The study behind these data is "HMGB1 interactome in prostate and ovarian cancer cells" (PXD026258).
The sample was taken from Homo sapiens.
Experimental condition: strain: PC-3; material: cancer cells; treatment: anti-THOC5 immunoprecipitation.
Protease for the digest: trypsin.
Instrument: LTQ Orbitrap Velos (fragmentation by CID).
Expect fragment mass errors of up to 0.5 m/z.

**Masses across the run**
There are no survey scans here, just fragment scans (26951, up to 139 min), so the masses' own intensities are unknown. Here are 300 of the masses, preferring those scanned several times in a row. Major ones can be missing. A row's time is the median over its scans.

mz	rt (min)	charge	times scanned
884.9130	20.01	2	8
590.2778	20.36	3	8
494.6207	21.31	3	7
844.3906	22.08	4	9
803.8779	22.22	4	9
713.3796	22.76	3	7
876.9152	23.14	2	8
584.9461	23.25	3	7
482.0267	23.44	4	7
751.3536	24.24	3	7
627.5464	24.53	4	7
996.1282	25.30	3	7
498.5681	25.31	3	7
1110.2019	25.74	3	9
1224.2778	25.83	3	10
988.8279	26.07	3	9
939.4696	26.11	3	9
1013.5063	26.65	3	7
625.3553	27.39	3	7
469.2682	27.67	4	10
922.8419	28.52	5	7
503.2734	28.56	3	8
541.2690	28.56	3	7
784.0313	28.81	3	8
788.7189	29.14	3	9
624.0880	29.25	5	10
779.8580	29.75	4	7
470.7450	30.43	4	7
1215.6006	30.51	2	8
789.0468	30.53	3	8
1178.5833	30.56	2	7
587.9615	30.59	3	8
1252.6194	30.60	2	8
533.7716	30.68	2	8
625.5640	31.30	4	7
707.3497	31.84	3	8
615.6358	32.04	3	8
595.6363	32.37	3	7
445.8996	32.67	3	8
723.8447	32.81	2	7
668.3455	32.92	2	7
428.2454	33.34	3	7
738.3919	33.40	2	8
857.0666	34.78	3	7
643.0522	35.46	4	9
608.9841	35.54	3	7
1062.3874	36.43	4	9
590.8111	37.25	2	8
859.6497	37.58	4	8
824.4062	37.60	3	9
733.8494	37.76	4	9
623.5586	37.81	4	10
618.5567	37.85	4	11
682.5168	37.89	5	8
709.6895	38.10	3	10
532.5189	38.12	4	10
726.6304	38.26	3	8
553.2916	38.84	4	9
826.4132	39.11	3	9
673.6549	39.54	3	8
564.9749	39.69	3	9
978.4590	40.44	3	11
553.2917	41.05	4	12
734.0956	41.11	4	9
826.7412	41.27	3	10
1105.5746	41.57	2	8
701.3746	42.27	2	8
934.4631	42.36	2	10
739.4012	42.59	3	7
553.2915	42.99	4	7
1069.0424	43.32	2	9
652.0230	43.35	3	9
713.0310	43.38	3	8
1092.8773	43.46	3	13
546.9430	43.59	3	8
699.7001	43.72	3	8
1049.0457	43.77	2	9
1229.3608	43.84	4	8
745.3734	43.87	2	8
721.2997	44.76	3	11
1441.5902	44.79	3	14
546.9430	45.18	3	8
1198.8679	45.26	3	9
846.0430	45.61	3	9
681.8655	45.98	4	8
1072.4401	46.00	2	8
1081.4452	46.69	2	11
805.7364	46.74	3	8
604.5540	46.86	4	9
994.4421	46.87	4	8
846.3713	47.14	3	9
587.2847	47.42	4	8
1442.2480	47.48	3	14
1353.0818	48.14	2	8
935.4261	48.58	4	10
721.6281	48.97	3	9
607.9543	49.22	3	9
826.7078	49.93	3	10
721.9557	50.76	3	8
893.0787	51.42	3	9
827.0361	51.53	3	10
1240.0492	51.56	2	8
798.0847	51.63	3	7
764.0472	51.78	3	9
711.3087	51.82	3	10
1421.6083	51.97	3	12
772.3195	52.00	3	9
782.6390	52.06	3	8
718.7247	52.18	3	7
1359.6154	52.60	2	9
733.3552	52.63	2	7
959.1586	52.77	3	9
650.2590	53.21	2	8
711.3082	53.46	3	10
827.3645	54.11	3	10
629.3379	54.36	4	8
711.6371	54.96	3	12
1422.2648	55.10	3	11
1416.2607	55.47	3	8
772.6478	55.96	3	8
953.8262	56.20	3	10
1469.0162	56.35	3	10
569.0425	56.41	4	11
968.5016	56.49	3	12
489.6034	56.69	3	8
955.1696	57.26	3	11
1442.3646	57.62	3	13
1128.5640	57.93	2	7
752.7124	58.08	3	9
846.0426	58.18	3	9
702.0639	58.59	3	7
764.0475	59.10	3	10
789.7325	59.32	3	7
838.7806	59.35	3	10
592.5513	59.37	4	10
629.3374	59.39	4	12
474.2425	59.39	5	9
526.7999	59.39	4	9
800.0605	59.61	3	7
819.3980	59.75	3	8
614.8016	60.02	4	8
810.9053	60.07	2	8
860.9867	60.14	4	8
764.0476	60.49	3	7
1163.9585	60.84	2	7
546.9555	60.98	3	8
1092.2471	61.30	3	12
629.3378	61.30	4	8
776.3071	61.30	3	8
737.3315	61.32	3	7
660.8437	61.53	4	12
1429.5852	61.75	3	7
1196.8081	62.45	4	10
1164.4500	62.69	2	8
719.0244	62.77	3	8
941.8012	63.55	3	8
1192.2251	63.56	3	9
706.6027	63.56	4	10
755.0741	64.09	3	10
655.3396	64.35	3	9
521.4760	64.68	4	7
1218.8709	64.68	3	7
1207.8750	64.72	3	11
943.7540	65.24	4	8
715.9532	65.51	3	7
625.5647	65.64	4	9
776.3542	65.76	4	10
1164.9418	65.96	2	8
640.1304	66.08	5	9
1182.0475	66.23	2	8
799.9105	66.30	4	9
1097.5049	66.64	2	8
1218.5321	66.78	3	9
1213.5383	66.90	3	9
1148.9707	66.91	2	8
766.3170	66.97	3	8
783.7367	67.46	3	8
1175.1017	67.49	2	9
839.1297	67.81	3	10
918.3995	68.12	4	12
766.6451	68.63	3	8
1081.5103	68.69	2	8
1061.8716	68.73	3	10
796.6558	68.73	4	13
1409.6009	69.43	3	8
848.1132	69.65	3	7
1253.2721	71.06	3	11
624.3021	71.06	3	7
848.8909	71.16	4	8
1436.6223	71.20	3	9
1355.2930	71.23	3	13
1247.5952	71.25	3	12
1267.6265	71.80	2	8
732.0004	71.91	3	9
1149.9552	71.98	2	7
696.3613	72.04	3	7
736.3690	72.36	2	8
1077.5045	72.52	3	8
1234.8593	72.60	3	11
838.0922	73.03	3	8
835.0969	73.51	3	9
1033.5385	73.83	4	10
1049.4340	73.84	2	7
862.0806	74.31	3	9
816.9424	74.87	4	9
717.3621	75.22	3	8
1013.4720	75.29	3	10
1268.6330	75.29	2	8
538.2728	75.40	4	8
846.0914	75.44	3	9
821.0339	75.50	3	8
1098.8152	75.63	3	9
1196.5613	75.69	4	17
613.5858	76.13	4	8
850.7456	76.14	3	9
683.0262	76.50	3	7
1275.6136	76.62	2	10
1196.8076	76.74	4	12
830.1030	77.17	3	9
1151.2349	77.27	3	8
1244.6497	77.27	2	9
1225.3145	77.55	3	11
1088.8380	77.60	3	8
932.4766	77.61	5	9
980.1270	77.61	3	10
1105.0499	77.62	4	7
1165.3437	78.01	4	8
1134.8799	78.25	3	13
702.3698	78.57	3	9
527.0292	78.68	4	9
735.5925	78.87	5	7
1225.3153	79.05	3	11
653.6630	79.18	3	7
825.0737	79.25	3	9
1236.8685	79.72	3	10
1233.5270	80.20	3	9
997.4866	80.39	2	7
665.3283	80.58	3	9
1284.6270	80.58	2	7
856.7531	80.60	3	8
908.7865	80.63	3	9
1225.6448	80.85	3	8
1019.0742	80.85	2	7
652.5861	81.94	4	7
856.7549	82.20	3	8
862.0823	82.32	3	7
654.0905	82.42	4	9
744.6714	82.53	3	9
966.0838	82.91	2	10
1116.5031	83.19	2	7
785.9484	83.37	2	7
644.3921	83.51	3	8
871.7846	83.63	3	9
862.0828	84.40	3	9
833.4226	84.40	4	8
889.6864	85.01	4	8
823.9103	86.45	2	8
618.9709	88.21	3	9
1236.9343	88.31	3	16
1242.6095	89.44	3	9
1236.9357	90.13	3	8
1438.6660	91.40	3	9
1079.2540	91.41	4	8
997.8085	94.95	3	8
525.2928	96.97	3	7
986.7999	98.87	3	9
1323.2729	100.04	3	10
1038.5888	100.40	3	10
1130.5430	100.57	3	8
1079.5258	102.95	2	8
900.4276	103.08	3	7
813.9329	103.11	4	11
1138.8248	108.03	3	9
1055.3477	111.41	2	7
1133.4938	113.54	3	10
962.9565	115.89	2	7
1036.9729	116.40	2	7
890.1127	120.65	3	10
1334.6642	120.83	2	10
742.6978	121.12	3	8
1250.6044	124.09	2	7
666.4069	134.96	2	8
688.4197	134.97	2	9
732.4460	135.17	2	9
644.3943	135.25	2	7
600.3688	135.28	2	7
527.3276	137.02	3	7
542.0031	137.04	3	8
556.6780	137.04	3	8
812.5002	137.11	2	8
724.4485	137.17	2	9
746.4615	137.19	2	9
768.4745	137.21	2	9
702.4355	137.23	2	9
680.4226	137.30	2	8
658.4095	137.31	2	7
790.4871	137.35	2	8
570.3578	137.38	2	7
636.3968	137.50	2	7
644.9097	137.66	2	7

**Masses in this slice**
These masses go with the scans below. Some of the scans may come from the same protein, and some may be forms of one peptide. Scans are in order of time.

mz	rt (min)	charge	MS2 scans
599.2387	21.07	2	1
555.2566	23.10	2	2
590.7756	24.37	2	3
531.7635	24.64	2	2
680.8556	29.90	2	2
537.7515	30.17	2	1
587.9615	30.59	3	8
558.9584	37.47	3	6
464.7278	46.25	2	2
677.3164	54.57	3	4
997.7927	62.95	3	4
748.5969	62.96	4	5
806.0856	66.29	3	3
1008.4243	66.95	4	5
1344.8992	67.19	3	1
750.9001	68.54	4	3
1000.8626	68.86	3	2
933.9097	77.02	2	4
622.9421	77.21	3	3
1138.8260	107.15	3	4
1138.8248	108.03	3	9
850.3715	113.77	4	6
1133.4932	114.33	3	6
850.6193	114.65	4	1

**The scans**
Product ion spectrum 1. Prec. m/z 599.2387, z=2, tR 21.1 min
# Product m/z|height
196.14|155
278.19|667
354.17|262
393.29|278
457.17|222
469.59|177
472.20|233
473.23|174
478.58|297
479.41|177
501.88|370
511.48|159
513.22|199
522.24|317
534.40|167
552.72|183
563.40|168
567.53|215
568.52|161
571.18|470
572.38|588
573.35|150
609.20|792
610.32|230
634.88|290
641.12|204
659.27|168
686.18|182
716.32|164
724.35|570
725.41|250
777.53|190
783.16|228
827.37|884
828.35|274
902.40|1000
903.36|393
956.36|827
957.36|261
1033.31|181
Ions assigned: 278.19: y2, 393.29: y3, 522.24: y4, 609.20: y5, 724.35: y6, 827.37: y7, 956.36: y8, 354.17: b3-NH3, 457.17: b4-NH3, 571.18: b5-H2O, 659.27: b6-NH3, 902.40: b8-H2O, 1033.31: b9-H2O, 610.32: y5 isotope, 725.41: y6 isotope, 828.35: y7 isotope, 903.36: b8-H2O isotope, 957.36: y8 isotope
Likeliest peptide: QIECDSEDMK (very likely)

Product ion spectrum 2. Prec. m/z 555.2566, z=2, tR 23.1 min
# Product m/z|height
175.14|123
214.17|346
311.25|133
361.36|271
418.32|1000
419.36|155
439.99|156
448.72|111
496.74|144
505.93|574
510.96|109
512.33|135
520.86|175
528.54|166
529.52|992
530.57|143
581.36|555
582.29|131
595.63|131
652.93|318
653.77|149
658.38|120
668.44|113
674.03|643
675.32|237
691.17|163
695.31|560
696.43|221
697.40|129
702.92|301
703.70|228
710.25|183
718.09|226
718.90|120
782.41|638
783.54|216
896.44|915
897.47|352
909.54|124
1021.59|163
Ions assigned: 175.14: y1, 361.36: y2, 418.32: y3, 581.36: y4, 695.31: y5, 782.41: y6, 896.44: y7, 448.72: y7++, 505.93: y8++, 214.17: b2, 311.25: b3-NH3, 512.33: b5-NH3, 675.32: b6-NH3, 419.36: y3 isotope, 582.29: y4 isotope, 696.43: y5 isotope, 783.54: y6 isotope, 897.47: y7 isotope
Likeliest peptide: VNNSNYGWR (near certain)

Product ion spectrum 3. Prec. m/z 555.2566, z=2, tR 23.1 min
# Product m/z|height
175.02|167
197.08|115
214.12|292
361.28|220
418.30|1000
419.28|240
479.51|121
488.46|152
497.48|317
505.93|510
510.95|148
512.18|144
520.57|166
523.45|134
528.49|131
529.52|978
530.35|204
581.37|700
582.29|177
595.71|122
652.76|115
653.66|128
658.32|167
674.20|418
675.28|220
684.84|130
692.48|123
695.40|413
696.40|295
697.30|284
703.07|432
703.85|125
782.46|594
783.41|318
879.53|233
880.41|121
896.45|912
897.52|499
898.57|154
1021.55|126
The same precursor as scan 2 and at about the same time. Recurring here: that scan's b2, y2, y3, y4, y5, y6, y7 and y8++.
Ions assigned: 361.28: y2, 418.30: y3, 581.37: y4, 695.40: y5, 782.46: y6, 896.45: y7, 505.93: y8++, 214.12: b2, 692.48: b6, 879.53: y7-NH3, 197.08: b2-NH3, 419.28: y3 isotope, 582.29: y4 isotope, 783.41: y6 isotope, 880.41: y7-NH3 isotope, 897.52: y7 isotope
Likeliest peptide: VNNSNYGWR (near certain)

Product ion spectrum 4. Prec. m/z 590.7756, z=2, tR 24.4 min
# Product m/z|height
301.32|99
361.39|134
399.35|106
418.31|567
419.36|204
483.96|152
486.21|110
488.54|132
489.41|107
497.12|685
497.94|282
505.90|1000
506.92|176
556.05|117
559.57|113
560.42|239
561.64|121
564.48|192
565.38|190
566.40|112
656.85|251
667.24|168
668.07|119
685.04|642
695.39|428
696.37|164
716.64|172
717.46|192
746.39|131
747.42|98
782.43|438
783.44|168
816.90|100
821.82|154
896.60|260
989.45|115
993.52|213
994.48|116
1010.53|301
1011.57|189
Compared with scan 2, the neutral mass is about 71.04 Da heavier. Shared peaks include scan 2's y2, y3, y5, y6, y7 and y8++.
Ions assigned: 361.39: y2, 418.31: y3, 695.39: y5, 782.43: y6, 896.60: y7, 1010.53: y8, 505.90: y8++, 399.35: b4, 486.21: b5, 993.52: y8-NH3, 746.39: b7-NH3, 989.45: b9-NH3, 419.36: y3 isotope, 696.37: y5 isotope, 783.44: y6 isotope, 994.48: y8-NH3 isotope, 1011.57: y8 isotope
Likeliest peptide: AVNNSNYGWR (near certain)

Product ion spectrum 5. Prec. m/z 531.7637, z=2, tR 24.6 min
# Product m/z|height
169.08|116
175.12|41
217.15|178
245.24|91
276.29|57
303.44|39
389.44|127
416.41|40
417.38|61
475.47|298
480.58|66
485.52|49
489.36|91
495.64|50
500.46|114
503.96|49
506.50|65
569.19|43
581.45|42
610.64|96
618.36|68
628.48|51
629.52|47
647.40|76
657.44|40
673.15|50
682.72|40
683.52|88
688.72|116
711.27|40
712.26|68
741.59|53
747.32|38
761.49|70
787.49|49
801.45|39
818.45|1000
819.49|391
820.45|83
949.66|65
Ions assigned: 175.12: y1, 276.29: y2, 389.44: y3, 647.40: y5, 761.49: y6, 818.45: y7, 949.66: y8, 475.47: y8++, 245.24: b2, 416.41: b4, 787.49: b7, 500.46: y4-H2O, 801.45: y7-NH3, 657.44: b6-NH3, 217.15: a2, 819.49: y7 isotope
Likeliest peptide: LMGNEELTR (near certain)

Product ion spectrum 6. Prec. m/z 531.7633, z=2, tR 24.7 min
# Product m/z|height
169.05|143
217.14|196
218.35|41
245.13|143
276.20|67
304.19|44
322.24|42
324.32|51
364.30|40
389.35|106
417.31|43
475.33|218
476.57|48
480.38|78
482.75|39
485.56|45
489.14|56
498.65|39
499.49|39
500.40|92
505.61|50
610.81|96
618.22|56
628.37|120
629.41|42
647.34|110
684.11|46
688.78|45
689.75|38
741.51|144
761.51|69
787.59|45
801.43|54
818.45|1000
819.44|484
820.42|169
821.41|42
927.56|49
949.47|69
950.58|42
The same precursor as scan 5 and at about the same time. The peaks in common include that scan's b2, y2, y3, y5, y6, y7, y8 and y8++.
Ions assigned: 276.20: y2, 389.35: y3, 647.34: y5, 324.32: y5++, 761.51: y6, 818.45: y7, 949.47: y8, 475.33: y8++, 245.13: b2, 500.40: y4-H2O, 801.43: y7-NH3, 217.14: a2, 819.44: y7 isotope, 950.58: y8 isotope
Likeliest peptide: LMGNEELTR (near certain)

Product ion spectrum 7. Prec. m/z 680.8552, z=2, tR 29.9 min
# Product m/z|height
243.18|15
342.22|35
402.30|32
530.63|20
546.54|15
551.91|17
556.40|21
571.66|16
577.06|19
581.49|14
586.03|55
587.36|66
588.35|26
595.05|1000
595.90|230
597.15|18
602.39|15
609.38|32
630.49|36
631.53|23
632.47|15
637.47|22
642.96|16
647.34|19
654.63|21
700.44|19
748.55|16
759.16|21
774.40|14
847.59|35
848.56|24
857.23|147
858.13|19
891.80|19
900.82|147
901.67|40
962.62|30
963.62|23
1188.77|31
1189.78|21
Ions assigned: 402.30: y4, 587.36: y6, 847.59: y8, 962.62: y9, 1188.77: y11, 595.05: y11++, 630.49: y12++, 774.40: b7, 586.03: y11-H2O++, 588.35: y6 isotope, 848.56: y8 isotope, 963.62: y9 isotope, 1189.78: y11 isotope
Likeliest peptide: TAPEDFLGKGPTK (near certain)

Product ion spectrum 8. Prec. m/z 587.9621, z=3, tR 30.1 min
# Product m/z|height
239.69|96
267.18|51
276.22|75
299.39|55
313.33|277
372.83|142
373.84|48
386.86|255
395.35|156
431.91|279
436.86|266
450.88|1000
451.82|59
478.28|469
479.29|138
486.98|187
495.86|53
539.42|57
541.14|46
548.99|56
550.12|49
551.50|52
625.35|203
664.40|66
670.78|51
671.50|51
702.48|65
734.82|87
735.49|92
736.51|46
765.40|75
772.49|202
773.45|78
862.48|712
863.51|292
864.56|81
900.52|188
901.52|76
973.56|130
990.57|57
Ions assigned: 664.40: y5, 765.40: y6, 862.48: y7, 431.91: y7++, 990.57: y8, 495.86: y8++, 478.28: b4, 239.69: b4++, 625.35: b5, 772.49: b6, 386.86: b6++, 900.52: b7, 450.88: b7++, 670.78: b11++, 734.82: b12++, 486.98: y8-H2O++, 702.48: y11-H2O++, 313.33: b5++ or a3, 479.29: b4 isotope, 773.45: b6 isotope, 863.51: y7 isotope, 901.52: b7 isotope
Likeliest peptide: RSPHFFQPTNQQFK (near certain)

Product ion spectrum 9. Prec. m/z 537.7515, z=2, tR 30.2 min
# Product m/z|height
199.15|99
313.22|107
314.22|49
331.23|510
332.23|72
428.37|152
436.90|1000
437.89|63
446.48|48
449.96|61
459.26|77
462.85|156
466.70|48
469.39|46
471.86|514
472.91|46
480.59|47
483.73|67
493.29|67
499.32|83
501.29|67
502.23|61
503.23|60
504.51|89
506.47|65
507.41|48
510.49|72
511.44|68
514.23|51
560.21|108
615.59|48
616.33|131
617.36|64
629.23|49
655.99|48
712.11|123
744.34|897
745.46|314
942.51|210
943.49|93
Ions assigned: 331.23: y3, 459.26: y4, 469.39: b4, 616.33: b5, 744.34: b6, 942.51: b8, 471.86: b8++, 313.22: y3-H2O, 436.90: y7-H2O++, 462.85: b8-H2O++, 617.36: b5 isotope, 745.46: b6 isotope, 943.49: b8 isotope
Likeliest peptide: SPHFFQPTN (near certain)

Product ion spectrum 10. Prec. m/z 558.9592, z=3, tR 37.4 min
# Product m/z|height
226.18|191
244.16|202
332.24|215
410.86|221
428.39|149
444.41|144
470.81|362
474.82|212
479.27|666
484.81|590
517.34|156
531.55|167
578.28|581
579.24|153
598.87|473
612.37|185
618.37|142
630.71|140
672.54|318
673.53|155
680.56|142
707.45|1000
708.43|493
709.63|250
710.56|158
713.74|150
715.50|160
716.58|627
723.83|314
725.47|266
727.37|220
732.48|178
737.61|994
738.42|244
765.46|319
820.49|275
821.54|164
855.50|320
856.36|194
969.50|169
Ions assigned: 332.24: y3, 479.27: y4, 578.28: y5, 707.45: y6, 820.49: y7, 410.86: y7++, 474.82: y8++, 618.37: y11++, 716.58: y13++, 244.16: b2, 727.37: b7, 855.50: b8, 428.39: b8++, 484.81: b9++, 598.87: b11++, 672.54: b12++, 226.18: b2-H2O, 579.24: y5 isotope, 708.43: y6 isotope, 821.54: y7 isotope, 856.36: b8 isotope
Likeliest peptide: DKPVTGEQIEVFANK (near certain)

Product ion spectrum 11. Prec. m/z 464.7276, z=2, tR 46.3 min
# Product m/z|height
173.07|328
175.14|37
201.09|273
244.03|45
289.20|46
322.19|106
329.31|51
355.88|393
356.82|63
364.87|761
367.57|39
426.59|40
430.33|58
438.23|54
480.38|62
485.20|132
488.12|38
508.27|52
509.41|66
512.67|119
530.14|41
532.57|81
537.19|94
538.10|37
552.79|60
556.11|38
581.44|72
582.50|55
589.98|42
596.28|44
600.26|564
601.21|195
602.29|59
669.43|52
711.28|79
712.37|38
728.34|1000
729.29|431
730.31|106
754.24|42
Ions assigned: 175.14: y1, 322.19: y2, 485.20: y3, 600.26: y4, 728.34: y5, 364.87: y5++, 201.09: b2, 329.31: b3, 754.24: b6, 711.28: y5-NH3, 355.88: y5-H2O++, 173.07: a2, 601.21: y4 isotope, 712.37: y5-NH3 isotope, 729.29: y5 isotope
Likeliest peptide: SLQDYFR (near certain)

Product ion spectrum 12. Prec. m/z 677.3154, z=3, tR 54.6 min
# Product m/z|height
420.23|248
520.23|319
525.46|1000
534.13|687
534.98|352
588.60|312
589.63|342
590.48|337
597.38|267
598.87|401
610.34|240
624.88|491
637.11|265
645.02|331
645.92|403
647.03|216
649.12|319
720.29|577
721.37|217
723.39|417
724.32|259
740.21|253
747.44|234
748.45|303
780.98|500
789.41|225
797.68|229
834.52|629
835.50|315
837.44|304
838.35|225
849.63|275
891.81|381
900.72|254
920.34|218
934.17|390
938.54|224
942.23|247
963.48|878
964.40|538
Ions assigned: 420.23: y3, 720.29: y5, 834.52: y6, 963.48: y7, 597.38: y9++, 900.72: y14++, 610.34: b5, 723.39: b6, 837.44: b7, 938.54: b8, 598.87: b10++, 849.63: b14++, 942.23: b15++, 534.13: y4 or b9++, 721.37: y5 isotope, 835.50: y6 isotope, 964.40: y7 isotope
Likeliest peptide: MVEHILNTEENWNSWK (near certain)

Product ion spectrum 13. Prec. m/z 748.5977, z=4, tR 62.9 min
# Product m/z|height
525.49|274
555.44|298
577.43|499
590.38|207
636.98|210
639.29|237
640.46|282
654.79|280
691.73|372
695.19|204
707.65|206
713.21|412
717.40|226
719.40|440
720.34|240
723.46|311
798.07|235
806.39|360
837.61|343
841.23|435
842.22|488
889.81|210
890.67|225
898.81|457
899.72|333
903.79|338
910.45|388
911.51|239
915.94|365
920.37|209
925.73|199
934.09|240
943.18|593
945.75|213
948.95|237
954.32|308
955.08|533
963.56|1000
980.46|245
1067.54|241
Ions assigned: 577.43: y5, 980.46: y9, 691.73: y12++, 898.81: y15++, 723.46: b6, 837.61: b7, 1067.54: b9, 719.40: y18+++ or y7-H2O
Likeliest peptide: MVEHILNTEENWNSWKNEGCPSFVK (very likely)

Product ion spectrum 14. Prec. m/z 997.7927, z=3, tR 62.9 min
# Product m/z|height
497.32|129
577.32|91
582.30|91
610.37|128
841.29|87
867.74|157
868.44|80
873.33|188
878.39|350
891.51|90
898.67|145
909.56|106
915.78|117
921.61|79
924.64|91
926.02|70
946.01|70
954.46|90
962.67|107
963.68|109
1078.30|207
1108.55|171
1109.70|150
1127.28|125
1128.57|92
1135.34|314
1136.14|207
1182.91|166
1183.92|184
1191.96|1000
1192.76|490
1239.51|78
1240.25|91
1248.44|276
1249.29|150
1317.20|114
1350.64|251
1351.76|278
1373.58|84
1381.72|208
Relative to scan 12, the neutral mass is about 961.43 Da heavier. Shared peaks include scan 12's b5. Moved by the same mass, divided by the ion's charge: scan 12's y3 to 1381.72 (y12 here), y9++ to 1078.30 (y18++ here).
Ions assigned: 577.32: y5, 1108.55: y10, 1381.72: y12, 898.67: y15++, 1078.30: y18++, 1135.34: y19++, 1191.96: y20++, 1248.44: y21++, 878.39: y22+++, 497.32: b4, 610.37: b5, 1373.58: b23++, 582.30: a5, 841.29: y14++ or b14-NH3++, 1109.70: y10 isotope
Likeliest peptide: MVEHILNTEENWNSWKNEGCPSFVK (very likely)

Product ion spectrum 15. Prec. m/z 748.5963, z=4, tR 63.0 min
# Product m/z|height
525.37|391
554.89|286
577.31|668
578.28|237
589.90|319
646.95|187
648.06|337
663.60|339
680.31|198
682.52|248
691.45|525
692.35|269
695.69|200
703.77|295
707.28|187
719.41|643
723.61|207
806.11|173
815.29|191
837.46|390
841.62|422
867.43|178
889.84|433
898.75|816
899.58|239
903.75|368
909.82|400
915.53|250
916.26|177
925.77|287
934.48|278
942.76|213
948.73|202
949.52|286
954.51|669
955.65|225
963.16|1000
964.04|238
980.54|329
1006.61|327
Same precursor as scan 13 and at about the same time. The peaks in common include that scan's b7, y5, y9, y12++ and y15++.
Ions assigned: 577.31: y5, 680.31: y6, 980.54: y9, 554.89: y10++, 648.06: y11++, 691.45: y12++, 841.62: y14++, 898.75: y15++, 963.16: y16++, 837.46: b7, 806.11: b13++, 942.76: b15++, 1006.61: b16++, 916.26: b23+++, 719.41: y18+++ or y7-H2O, 578.28: y5 isotope
Likeliest peptide: MVEHILNTEENWNSWKNEGCPSFVK (very likely)

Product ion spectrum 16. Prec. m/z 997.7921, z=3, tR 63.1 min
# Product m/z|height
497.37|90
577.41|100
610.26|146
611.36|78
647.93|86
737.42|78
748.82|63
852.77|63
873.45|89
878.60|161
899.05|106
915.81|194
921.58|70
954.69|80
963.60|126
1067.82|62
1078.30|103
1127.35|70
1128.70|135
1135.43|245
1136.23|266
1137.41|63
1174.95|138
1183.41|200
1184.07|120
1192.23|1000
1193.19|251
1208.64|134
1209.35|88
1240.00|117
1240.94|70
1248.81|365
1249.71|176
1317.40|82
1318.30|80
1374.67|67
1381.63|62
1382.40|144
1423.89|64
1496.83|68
Same precursor as scan 14 and at about the same time. Recurring here: that scan's b4, b5, y5, y12, y18++ and y19++.
Ions assigned: 577.41: y5, 737.42: y7, 647.93: y11++, 1381.63: y12, 1078.30: y18++, 1135.43: y19++, 497.37: b4, 610.26: b5, 1067.82: b9, 1496.83: b12, 611.36: b5 isotope
Likeliest peptide: MVEHILNTEENWNSWKNEGCPSFVK (very likely)

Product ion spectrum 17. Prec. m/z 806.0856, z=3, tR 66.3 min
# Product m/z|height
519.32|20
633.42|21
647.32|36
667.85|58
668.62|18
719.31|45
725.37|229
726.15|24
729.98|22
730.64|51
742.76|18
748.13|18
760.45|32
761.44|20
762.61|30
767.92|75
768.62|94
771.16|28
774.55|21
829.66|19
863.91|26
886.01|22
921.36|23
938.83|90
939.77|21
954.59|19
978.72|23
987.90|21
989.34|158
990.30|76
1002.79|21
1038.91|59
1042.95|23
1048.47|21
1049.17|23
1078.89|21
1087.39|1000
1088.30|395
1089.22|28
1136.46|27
Ions assigned: 647.32: y5, 760.45: y6, 938.83: y16++, 989.34: y17++, 1087.39: y19++, 978.72: b18++, 725.37: y12++ or y19+++, 761.44: y6 isotope
Likeliest peptide: DKPVTGEQIEVFANKLGEQWK (near certain)

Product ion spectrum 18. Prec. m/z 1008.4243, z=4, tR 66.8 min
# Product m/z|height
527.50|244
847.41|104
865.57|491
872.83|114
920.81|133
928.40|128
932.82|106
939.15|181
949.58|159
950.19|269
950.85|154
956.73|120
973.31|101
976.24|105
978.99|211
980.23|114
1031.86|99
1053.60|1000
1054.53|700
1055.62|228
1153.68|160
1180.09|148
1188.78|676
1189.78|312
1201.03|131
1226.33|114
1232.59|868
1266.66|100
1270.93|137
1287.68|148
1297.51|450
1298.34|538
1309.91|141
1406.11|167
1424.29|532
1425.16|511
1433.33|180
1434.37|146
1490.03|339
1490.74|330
Ions assigned: 956.73: y7, 1053.60: y8, 527.50: y8++, 928.40: y16++, 872.83: b15++, 1188.78: b21++, 1287.68: b23++, 1433.33: b26++, 1490.03: b27++, 1424.29: b26-H2O++, 1054.53: y8 isotope
Likeliest peptide: HTEDREEGMDVEEGEMGDEEAPTTCSIPIDYNLYR (toss-up)

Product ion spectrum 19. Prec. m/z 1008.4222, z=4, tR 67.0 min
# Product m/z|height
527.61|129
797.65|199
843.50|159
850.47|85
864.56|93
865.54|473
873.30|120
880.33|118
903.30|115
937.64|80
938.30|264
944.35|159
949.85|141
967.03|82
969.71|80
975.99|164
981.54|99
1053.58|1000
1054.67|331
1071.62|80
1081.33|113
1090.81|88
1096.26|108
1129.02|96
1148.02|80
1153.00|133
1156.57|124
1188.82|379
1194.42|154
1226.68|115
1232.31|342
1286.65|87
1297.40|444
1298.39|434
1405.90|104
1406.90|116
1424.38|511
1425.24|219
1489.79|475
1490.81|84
Ions assigned: 843.50: y6, 1053.58: y8, 527.61: y8++, 1153.00: b20++, 1188.82: b21++, 1489.79: b27++, 1194.42: b32+++, 1232.31: b33+++, 880.33: b7-NH3, 938.30: b16++ or y7-H2O, 1054.67: y8 isotope
Likeliest peptide: HTEDREEGMDVEEGEMGDEEAPTTCSIPIDYNLYR (very likely)

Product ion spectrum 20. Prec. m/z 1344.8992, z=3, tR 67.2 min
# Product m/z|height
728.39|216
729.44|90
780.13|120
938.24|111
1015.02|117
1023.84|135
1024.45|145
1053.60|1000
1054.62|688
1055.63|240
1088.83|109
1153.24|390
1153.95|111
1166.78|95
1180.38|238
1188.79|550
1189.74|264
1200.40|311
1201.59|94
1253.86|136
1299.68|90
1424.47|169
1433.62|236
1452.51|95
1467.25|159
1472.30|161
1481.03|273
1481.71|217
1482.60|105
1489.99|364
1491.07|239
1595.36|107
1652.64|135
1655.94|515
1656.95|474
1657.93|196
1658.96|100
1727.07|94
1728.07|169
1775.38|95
Ions assigned: 728.39: y5, 1053.60: y8, 1166.78: y9, 1253.86: y10, 780.13: y13++, 1655.94: y14, 1727.07: y15, 1200.40: b10, 1299.68: b11, 938.24: b16++, 1023.84: b18++, 1088.83: b19++, 1153.24: b20++, 1188.79: b21++, 1489.99: b27++, 1652.64: b30++, 1015.02: b18-H2O++, 729.44: y5 isotope, 1054.62: y8 isotope, 1201.59: b10 isotope, 1656.95: y14 isotope
Likeliest peptide: HTEDREEGMDVEEGEMGDEEAPTTCSIPIDYNLYR via the M+2 peak (very likely)

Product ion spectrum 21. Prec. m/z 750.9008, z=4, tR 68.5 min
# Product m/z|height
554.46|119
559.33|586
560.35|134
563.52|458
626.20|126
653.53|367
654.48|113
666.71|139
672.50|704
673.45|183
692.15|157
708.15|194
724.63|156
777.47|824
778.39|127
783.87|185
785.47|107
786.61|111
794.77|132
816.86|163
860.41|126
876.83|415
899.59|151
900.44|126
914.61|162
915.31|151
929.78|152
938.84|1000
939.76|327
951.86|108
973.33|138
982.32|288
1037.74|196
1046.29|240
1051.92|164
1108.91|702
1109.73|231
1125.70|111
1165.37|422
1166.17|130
Ions assigned: 559.33: y5, 672.50: y6, 785.47: y7, 899.59: y8, 1125.70: y10, 563.52: y10++, 860.41: y16++, 982.32: y18++, 1046.29: y19++, 554.46: b5, 653.53: b6, 724.63: b7, 938.84: b17++, 1051.92: b19++, 1108.91: b20++, 1165.37: b21++, 777.47: b21+++, 876.83: b24+++, 929.78: b17-H2O++, 783.87: b14++ or y21+++, 560.35: y5 isotope, 673.45: y6 isotope
Likeliest peptide: AKQLLVAWQDQEGVHATPENLINALNK (near certain)

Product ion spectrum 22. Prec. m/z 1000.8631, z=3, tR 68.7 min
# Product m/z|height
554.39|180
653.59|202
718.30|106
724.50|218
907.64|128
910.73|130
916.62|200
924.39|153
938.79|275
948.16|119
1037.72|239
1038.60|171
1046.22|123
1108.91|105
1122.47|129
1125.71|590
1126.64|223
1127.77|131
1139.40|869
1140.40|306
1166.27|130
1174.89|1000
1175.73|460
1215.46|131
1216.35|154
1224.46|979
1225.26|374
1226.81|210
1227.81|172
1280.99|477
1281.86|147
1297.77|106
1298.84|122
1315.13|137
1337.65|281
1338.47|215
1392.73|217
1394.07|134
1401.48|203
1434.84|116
Same neutral mass as scan 21, at another charge and at about the same time. Recurring here: scan 21's b5, b6, b7, b17++, b20++, y10 and y19++.
Ions assigned: 1125.71: y10, 1226.81: y11, 1297.77: y12, 1434.84: y13, 718.30: y13++, 924.39: y17++, 1046.22: y19++, 1139.40: y20++, 1174.89: y21++, 1224.46: y22++, 1280.99: y23++, 1337.65: y24++, 1401.48: y25++, 554.39: b5, 653.59: b6, 724.50: b7, 910.73: b8, 938.79: b17++, 1108.91: b20++, 1126.64: y10 isotope, 1227.81: y11 isotope
Likeliest peptide: AKQLLVAWQDQEGVHATPENLINALNK (near certain)

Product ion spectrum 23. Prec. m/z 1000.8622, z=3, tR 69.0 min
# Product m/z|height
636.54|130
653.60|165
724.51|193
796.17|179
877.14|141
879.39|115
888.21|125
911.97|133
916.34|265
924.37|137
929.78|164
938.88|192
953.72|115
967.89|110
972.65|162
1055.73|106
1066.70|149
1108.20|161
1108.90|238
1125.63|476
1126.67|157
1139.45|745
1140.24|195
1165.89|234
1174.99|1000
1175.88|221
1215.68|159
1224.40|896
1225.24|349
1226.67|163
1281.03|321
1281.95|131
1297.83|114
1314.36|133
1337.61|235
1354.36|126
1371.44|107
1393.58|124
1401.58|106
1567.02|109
Same precursor as scan 22 and at about the same time. The peaks in common include that scan's y12, y17++, y20++, y21++, y22++, y23++, y24++ and y25++.
Ions assigned: 1125.63: y10, 1226.67: y11, 1297.83: y12, 796.17: y15++, 924.37: y17++, 1139.45: y20++, 1174.99: y21++, 1224.40: y22++, 1281.03: y23++, 1337.61: y24++, 1401.58: y25++, 653.60: b6, 724.51: b7, 1567.02: b14, 888.21: b16++, 938.88: b17++, 1108.90: b20++, 1314.36: b24++, 929.78: b17-H2O++, 1126.67: y10 isotope
Likeliest peptide: AKQLLVAWQDQEGVHATPENLINALNK (near certain)

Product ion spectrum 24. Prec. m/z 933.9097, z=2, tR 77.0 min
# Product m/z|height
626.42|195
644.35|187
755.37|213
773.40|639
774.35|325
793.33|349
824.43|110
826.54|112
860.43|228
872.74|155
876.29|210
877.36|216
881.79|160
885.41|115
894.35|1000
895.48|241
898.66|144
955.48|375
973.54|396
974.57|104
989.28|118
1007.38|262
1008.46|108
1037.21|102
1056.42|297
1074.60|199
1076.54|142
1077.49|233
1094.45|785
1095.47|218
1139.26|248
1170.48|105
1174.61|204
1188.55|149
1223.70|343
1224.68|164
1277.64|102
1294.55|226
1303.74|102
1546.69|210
Ions assigned: 793.33: y7, 894.35: y8, 1007.38: y9, 1094.45: y10, 1223.70: y11, 1294.55: y12, 644.35: b7, 773.40: b8, 860.43: b9, 973.54: b10, 1074.60: b11, 1188.55: b12, 1303.74: b13, 1546.69: b15, 876.29: y8-H2O, 877.36: y8-NH3, 1076.54: y10-H2O, 1077.49: y10-NH3, 626.42: b7-H2O, 755.37: b8-H2O, 955.48: b10-H2O, 774.35: b8 isotope, 895.48: y8 isotope, 974.57: b10 isotope, 1008.46: y9 isotope, 1095.47: y10 isotope, 1224.68: y11 isotope
Likeliest peptide: SGLSDLAESLTNDNETNS (near certain)

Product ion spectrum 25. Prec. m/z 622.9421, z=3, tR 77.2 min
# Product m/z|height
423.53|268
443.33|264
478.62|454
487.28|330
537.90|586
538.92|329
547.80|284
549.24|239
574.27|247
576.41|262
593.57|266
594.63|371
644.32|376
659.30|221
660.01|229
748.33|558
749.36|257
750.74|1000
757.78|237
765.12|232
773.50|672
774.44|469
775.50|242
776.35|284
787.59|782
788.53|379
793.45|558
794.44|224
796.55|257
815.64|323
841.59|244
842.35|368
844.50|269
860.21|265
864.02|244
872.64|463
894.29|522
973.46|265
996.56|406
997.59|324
The same neutral mass as scan 24, in a different charge state and at about the same time. The peaks in common include that scan's b7, b10, y7 and y8.
Ions assigned: 793.45: y7, 894.29: y8, 644.32: b7, 973.46: b10, 487.28: b10++, 537.90: b11++, 594.63: b12++, 776.35: y7-NH3, 794.44: y7 isotope
Likeliest peptide: SGLSDLAESLTNDNETNS (very likely)

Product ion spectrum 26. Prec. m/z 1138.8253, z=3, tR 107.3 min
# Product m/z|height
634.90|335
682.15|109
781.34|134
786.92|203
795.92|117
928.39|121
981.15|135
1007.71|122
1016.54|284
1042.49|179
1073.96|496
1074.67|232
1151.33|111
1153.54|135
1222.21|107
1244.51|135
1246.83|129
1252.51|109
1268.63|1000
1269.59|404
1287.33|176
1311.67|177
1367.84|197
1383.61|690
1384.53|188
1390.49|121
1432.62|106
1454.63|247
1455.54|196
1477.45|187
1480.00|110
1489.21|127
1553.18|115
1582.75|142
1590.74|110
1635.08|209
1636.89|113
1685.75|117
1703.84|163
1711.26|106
Ions assigned: 781.34: y6, 928.39: y7, 1042.49: y8, 1268.63: y10, 634.90: y10++, 1383.61: y11, 1454.63: y12, 1582.75: y13, 1151.33: y19++, 1390.49: b11, 1590.74: b13, 795.92: b13++, 1703.84: b14, 981.15: b16++, 1016.54: b17++, 1073.96: b18++, 1553.18: b26++, 1153.54: y9-H2O, 1685.75: b14-H2O, 1007.71: b17-H2O++, 1635.08: b27++ or y27-NH3++, 1269.59: y10 isotope, 1384.53: y11 isotope, 1455.54: y12 isotope
Likeliest peptide: EHMPTLEEFFEEAIEQADPENM(+15.99)VENEYK (near certain)

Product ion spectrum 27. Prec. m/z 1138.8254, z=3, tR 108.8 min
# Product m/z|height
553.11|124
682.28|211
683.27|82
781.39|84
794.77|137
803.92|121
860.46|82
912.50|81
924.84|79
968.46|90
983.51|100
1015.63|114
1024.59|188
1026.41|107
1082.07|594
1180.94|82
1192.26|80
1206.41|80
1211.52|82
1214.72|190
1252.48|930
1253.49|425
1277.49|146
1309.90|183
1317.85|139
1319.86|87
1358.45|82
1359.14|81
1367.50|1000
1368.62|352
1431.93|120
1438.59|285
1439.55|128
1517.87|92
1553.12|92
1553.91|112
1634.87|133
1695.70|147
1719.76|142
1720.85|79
Ions assigned: 553.11: y4, 682.28: y5, 781.39: y6, 912.50: y7, 1026.41: y8, 1252.48: y10, 1367.50: y11, 1438.59: y12, 1695.70: y14, 983.51: b8, 1277.49: b10, 803.92: b13++, 1719.76: b14, 860.46: b14++, 924.84: b15++, 1024.59: b17++, 1082.07: b18++, 1317.85: b22++, 1431.93: b24++, 1553.12: b26++, 1015.63: b17-H2O++, 683.27: y5 isotope, 1253.49: y10 isotope, 1368.62: y11 isotope, 1439.55: y12 isotope, 1720.85: b14 isotope
Likeliest peptide: EHM(+15.99)PTLEEFFEEAIEQADPENMVENEYK (very likely)

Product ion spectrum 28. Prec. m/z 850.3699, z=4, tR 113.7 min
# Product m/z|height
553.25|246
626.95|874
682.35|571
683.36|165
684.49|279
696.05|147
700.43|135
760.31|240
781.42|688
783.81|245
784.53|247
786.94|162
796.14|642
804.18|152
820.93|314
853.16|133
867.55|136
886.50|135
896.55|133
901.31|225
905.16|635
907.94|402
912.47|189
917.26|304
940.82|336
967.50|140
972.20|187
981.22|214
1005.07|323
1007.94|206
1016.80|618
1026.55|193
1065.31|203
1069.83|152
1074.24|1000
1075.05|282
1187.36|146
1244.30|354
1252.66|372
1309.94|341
Against scan 26, the neutral mass is about 16.00 Da lighter. The peaks in common include scan 26's b13++, b16++, b17++, b18++ and y6. Moved by the same mass, divided by the ion's charge: that scan's y7 to 912.47, y8 to 1026.55, y10 to 1252.66, y10++ to 626.95.
Ions assigned: 553.25: y4, 682.35: y5, 781.42: y6, 912.47: y7, 1026.55: y8, 1252.66: y10, 626.95: y10++, 684.49: y11++, 783.81: y13++, 905.16: y15++, 940.82: y16++, 1005.07: y17++, 1069.83: y18++, 967.50: b8, 696.05: b11++, 760.31: b12++, 796.14: b13++, 917.26: b15++, 981.22: b16++, 1016.80: b17++, 1074.24: b18++, 1187.36: b20++, 1244.30: b21++, 1309.94: b22++, 907.94: b15-H2O++, 972.20: b16-H2O++, 683.36: y5 isotope
Likeliest peptide: EHMPTLEEFFEEAIEQADPENMVENEYK (near certain)

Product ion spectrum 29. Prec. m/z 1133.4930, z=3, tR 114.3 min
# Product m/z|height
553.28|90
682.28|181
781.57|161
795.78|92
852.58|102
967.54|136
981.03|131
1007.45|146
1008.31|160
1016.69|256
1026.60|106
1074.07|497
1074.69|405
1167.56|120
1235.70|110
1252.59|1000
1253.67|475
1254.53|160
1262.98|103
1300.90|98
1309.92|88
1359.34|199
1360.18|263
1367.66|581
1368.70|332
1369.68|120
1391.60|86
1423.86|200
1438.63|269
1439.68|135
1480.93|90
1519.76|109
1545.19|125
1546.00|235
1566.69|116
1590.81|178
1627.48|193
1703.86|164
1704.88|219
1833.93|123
Same neutral mass as scan 28, at another charge. Recurring here: that scan's b17++, b18++, b22++, y4, y5, y6, y8 and y10.
Ions assigned: 553.28: y4, 682.28: y5, 781.57: y6, 1026.60: y8, 1252.59: y10, 1367.66: y11, 1438.63: y12, 1566.69: y13, 967.54: b8, 1519.76: b12, 1590.81: b13, 795.78: b13++, 1703.86: b14, 852.58: b14++, 981.03: b16++, 1016.69: b17++, 1074.07: b18++, 1309.92: b22++, 1359.34: b23++, 1423.86: b24++, 1480.93: b25++, 1545.19: b26++, 1007.45: b17-H2O++, 1300.90: b22-H2O++, 1253.67: y10 isotope, 1368.70: y11 isotope, 1439.68: y12 isotope
Likeliest peptide: EHMPTLEEFFEEAIEQADPENMVENEYK (near certain)

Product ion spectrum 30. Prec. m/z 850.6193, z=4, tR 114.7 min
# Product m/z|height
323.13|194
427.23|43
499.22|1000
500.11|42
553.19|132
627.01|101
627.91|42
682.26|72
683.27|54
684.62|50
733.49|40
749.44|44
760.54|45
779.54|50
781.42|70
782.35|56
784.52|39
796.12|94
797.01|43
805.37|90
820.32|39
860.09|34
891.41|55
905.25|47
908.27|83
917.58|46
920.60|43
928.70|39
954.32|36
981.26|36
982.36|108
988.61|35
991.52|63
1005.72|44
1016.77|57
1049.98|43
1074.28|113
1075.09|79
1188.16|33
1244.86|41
Ions assigned: 553.19: y4, 682.26: y5, 781.42: y6, 627.01: y10++, 760.54: b12++, 796.12: b13++, 1074.28: b18++, 820.32: b7-H2O, 908.27: b15-H2O++ or b15-NH3++
Likeliest peptide: EHMPTLEEFFEEAIEQADPENMVENEYK via the M+1 peak (likely); alternatively EHMPTLEEFFEEAIEQ(+0.98)ADPENMVENEYK (long shot)

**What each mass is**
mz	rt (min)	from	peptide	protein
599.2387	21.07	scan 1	QIECDSEDMK	THOC1
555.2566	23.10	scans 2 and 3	VNNSNYGWR	THOC1
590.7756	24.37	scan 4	AVNNSNYGWR	THOC1
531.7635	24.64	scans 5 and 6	LMGNEELTR	THOC1
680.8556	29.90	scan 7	TAPEDFLGKGPTK	THOC1
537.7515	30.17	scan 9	SPHFFQPTN	THOC1
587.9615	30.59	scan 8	RSPHFFQPTNQQFK	THOC1
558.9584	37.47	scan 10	DKPVTGEQIEVFANK	THOC1
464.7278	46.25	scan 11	SLQDYFR	THOC1
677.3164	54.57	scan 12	MVEHILNTEENWNSWK	THOC1
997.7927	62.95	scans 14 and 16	MVEHILNTEENWNSWKNEGCPSFVK	THOC1
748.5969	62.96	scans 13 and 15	MVEHILNTEENWNSWKNEGCPSFVK	THOC1
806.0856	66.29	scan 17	DKPVTGEQIEVFANKLGEQWK	THOC1
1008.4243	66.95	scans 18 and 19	HTEDREEGMDVEEGEMGDEEAPTTCSIPIDYNLYR	THOC1
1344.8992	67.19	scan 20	HTEDREEGMDVEEGEMGDEEAPTTCSIPIDYNLYR via the M+2 peak	THOC1
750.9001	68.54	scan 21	AKQLLVAWQDQEGVHATPENLINALNK	THOC1
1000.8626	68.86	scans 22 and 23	AKQLLVAWQDQEGVHATPENLINALNK	THOC1
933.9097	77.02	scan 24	SGLSDLAESLTNDNETNS	THOC1
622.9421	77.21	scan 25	SGLSDLAESLTNDNETNS	THOC1
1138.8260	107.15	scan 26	EHMPTLEEFFEEAIEQADPENM(+15.99)VENEYK	THOC1
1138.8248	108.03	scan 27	EHM(+15.99)PTLEEFFEEAIEQADPENMVENEYK	THOC1
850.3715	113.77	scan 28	EHMPTLEEFFEEAIEQADPENMVENEYK	THOC1
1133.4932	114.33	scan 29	EHMPTLEEFFEEAIEQADPENMVENEYK	THOC1
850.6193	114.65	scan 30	EHMPTLEEFFEEAIEQADPENMVENEYK via the M+1 peak (uncertain)	THOC1

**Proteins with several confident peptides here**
- Scans 1, 2, 3, 4, 5, 6, 7, 8, 9, 10, 11, 12, 13, 14, 15, 16, 17, 19, 20, 21, 22, 23, 24, 25, 26, 27, 28, 29 and 30: 16 peptides of THO complex subunit 1 (THOC1, Q96FV9). These scans cover residues 202-236, 240-246, 377-401, 417-429, 432-440, 458-495, 503-516, 566-586, 601-610 and 613-657 of its 657 residues. Scan 18 may belong here too.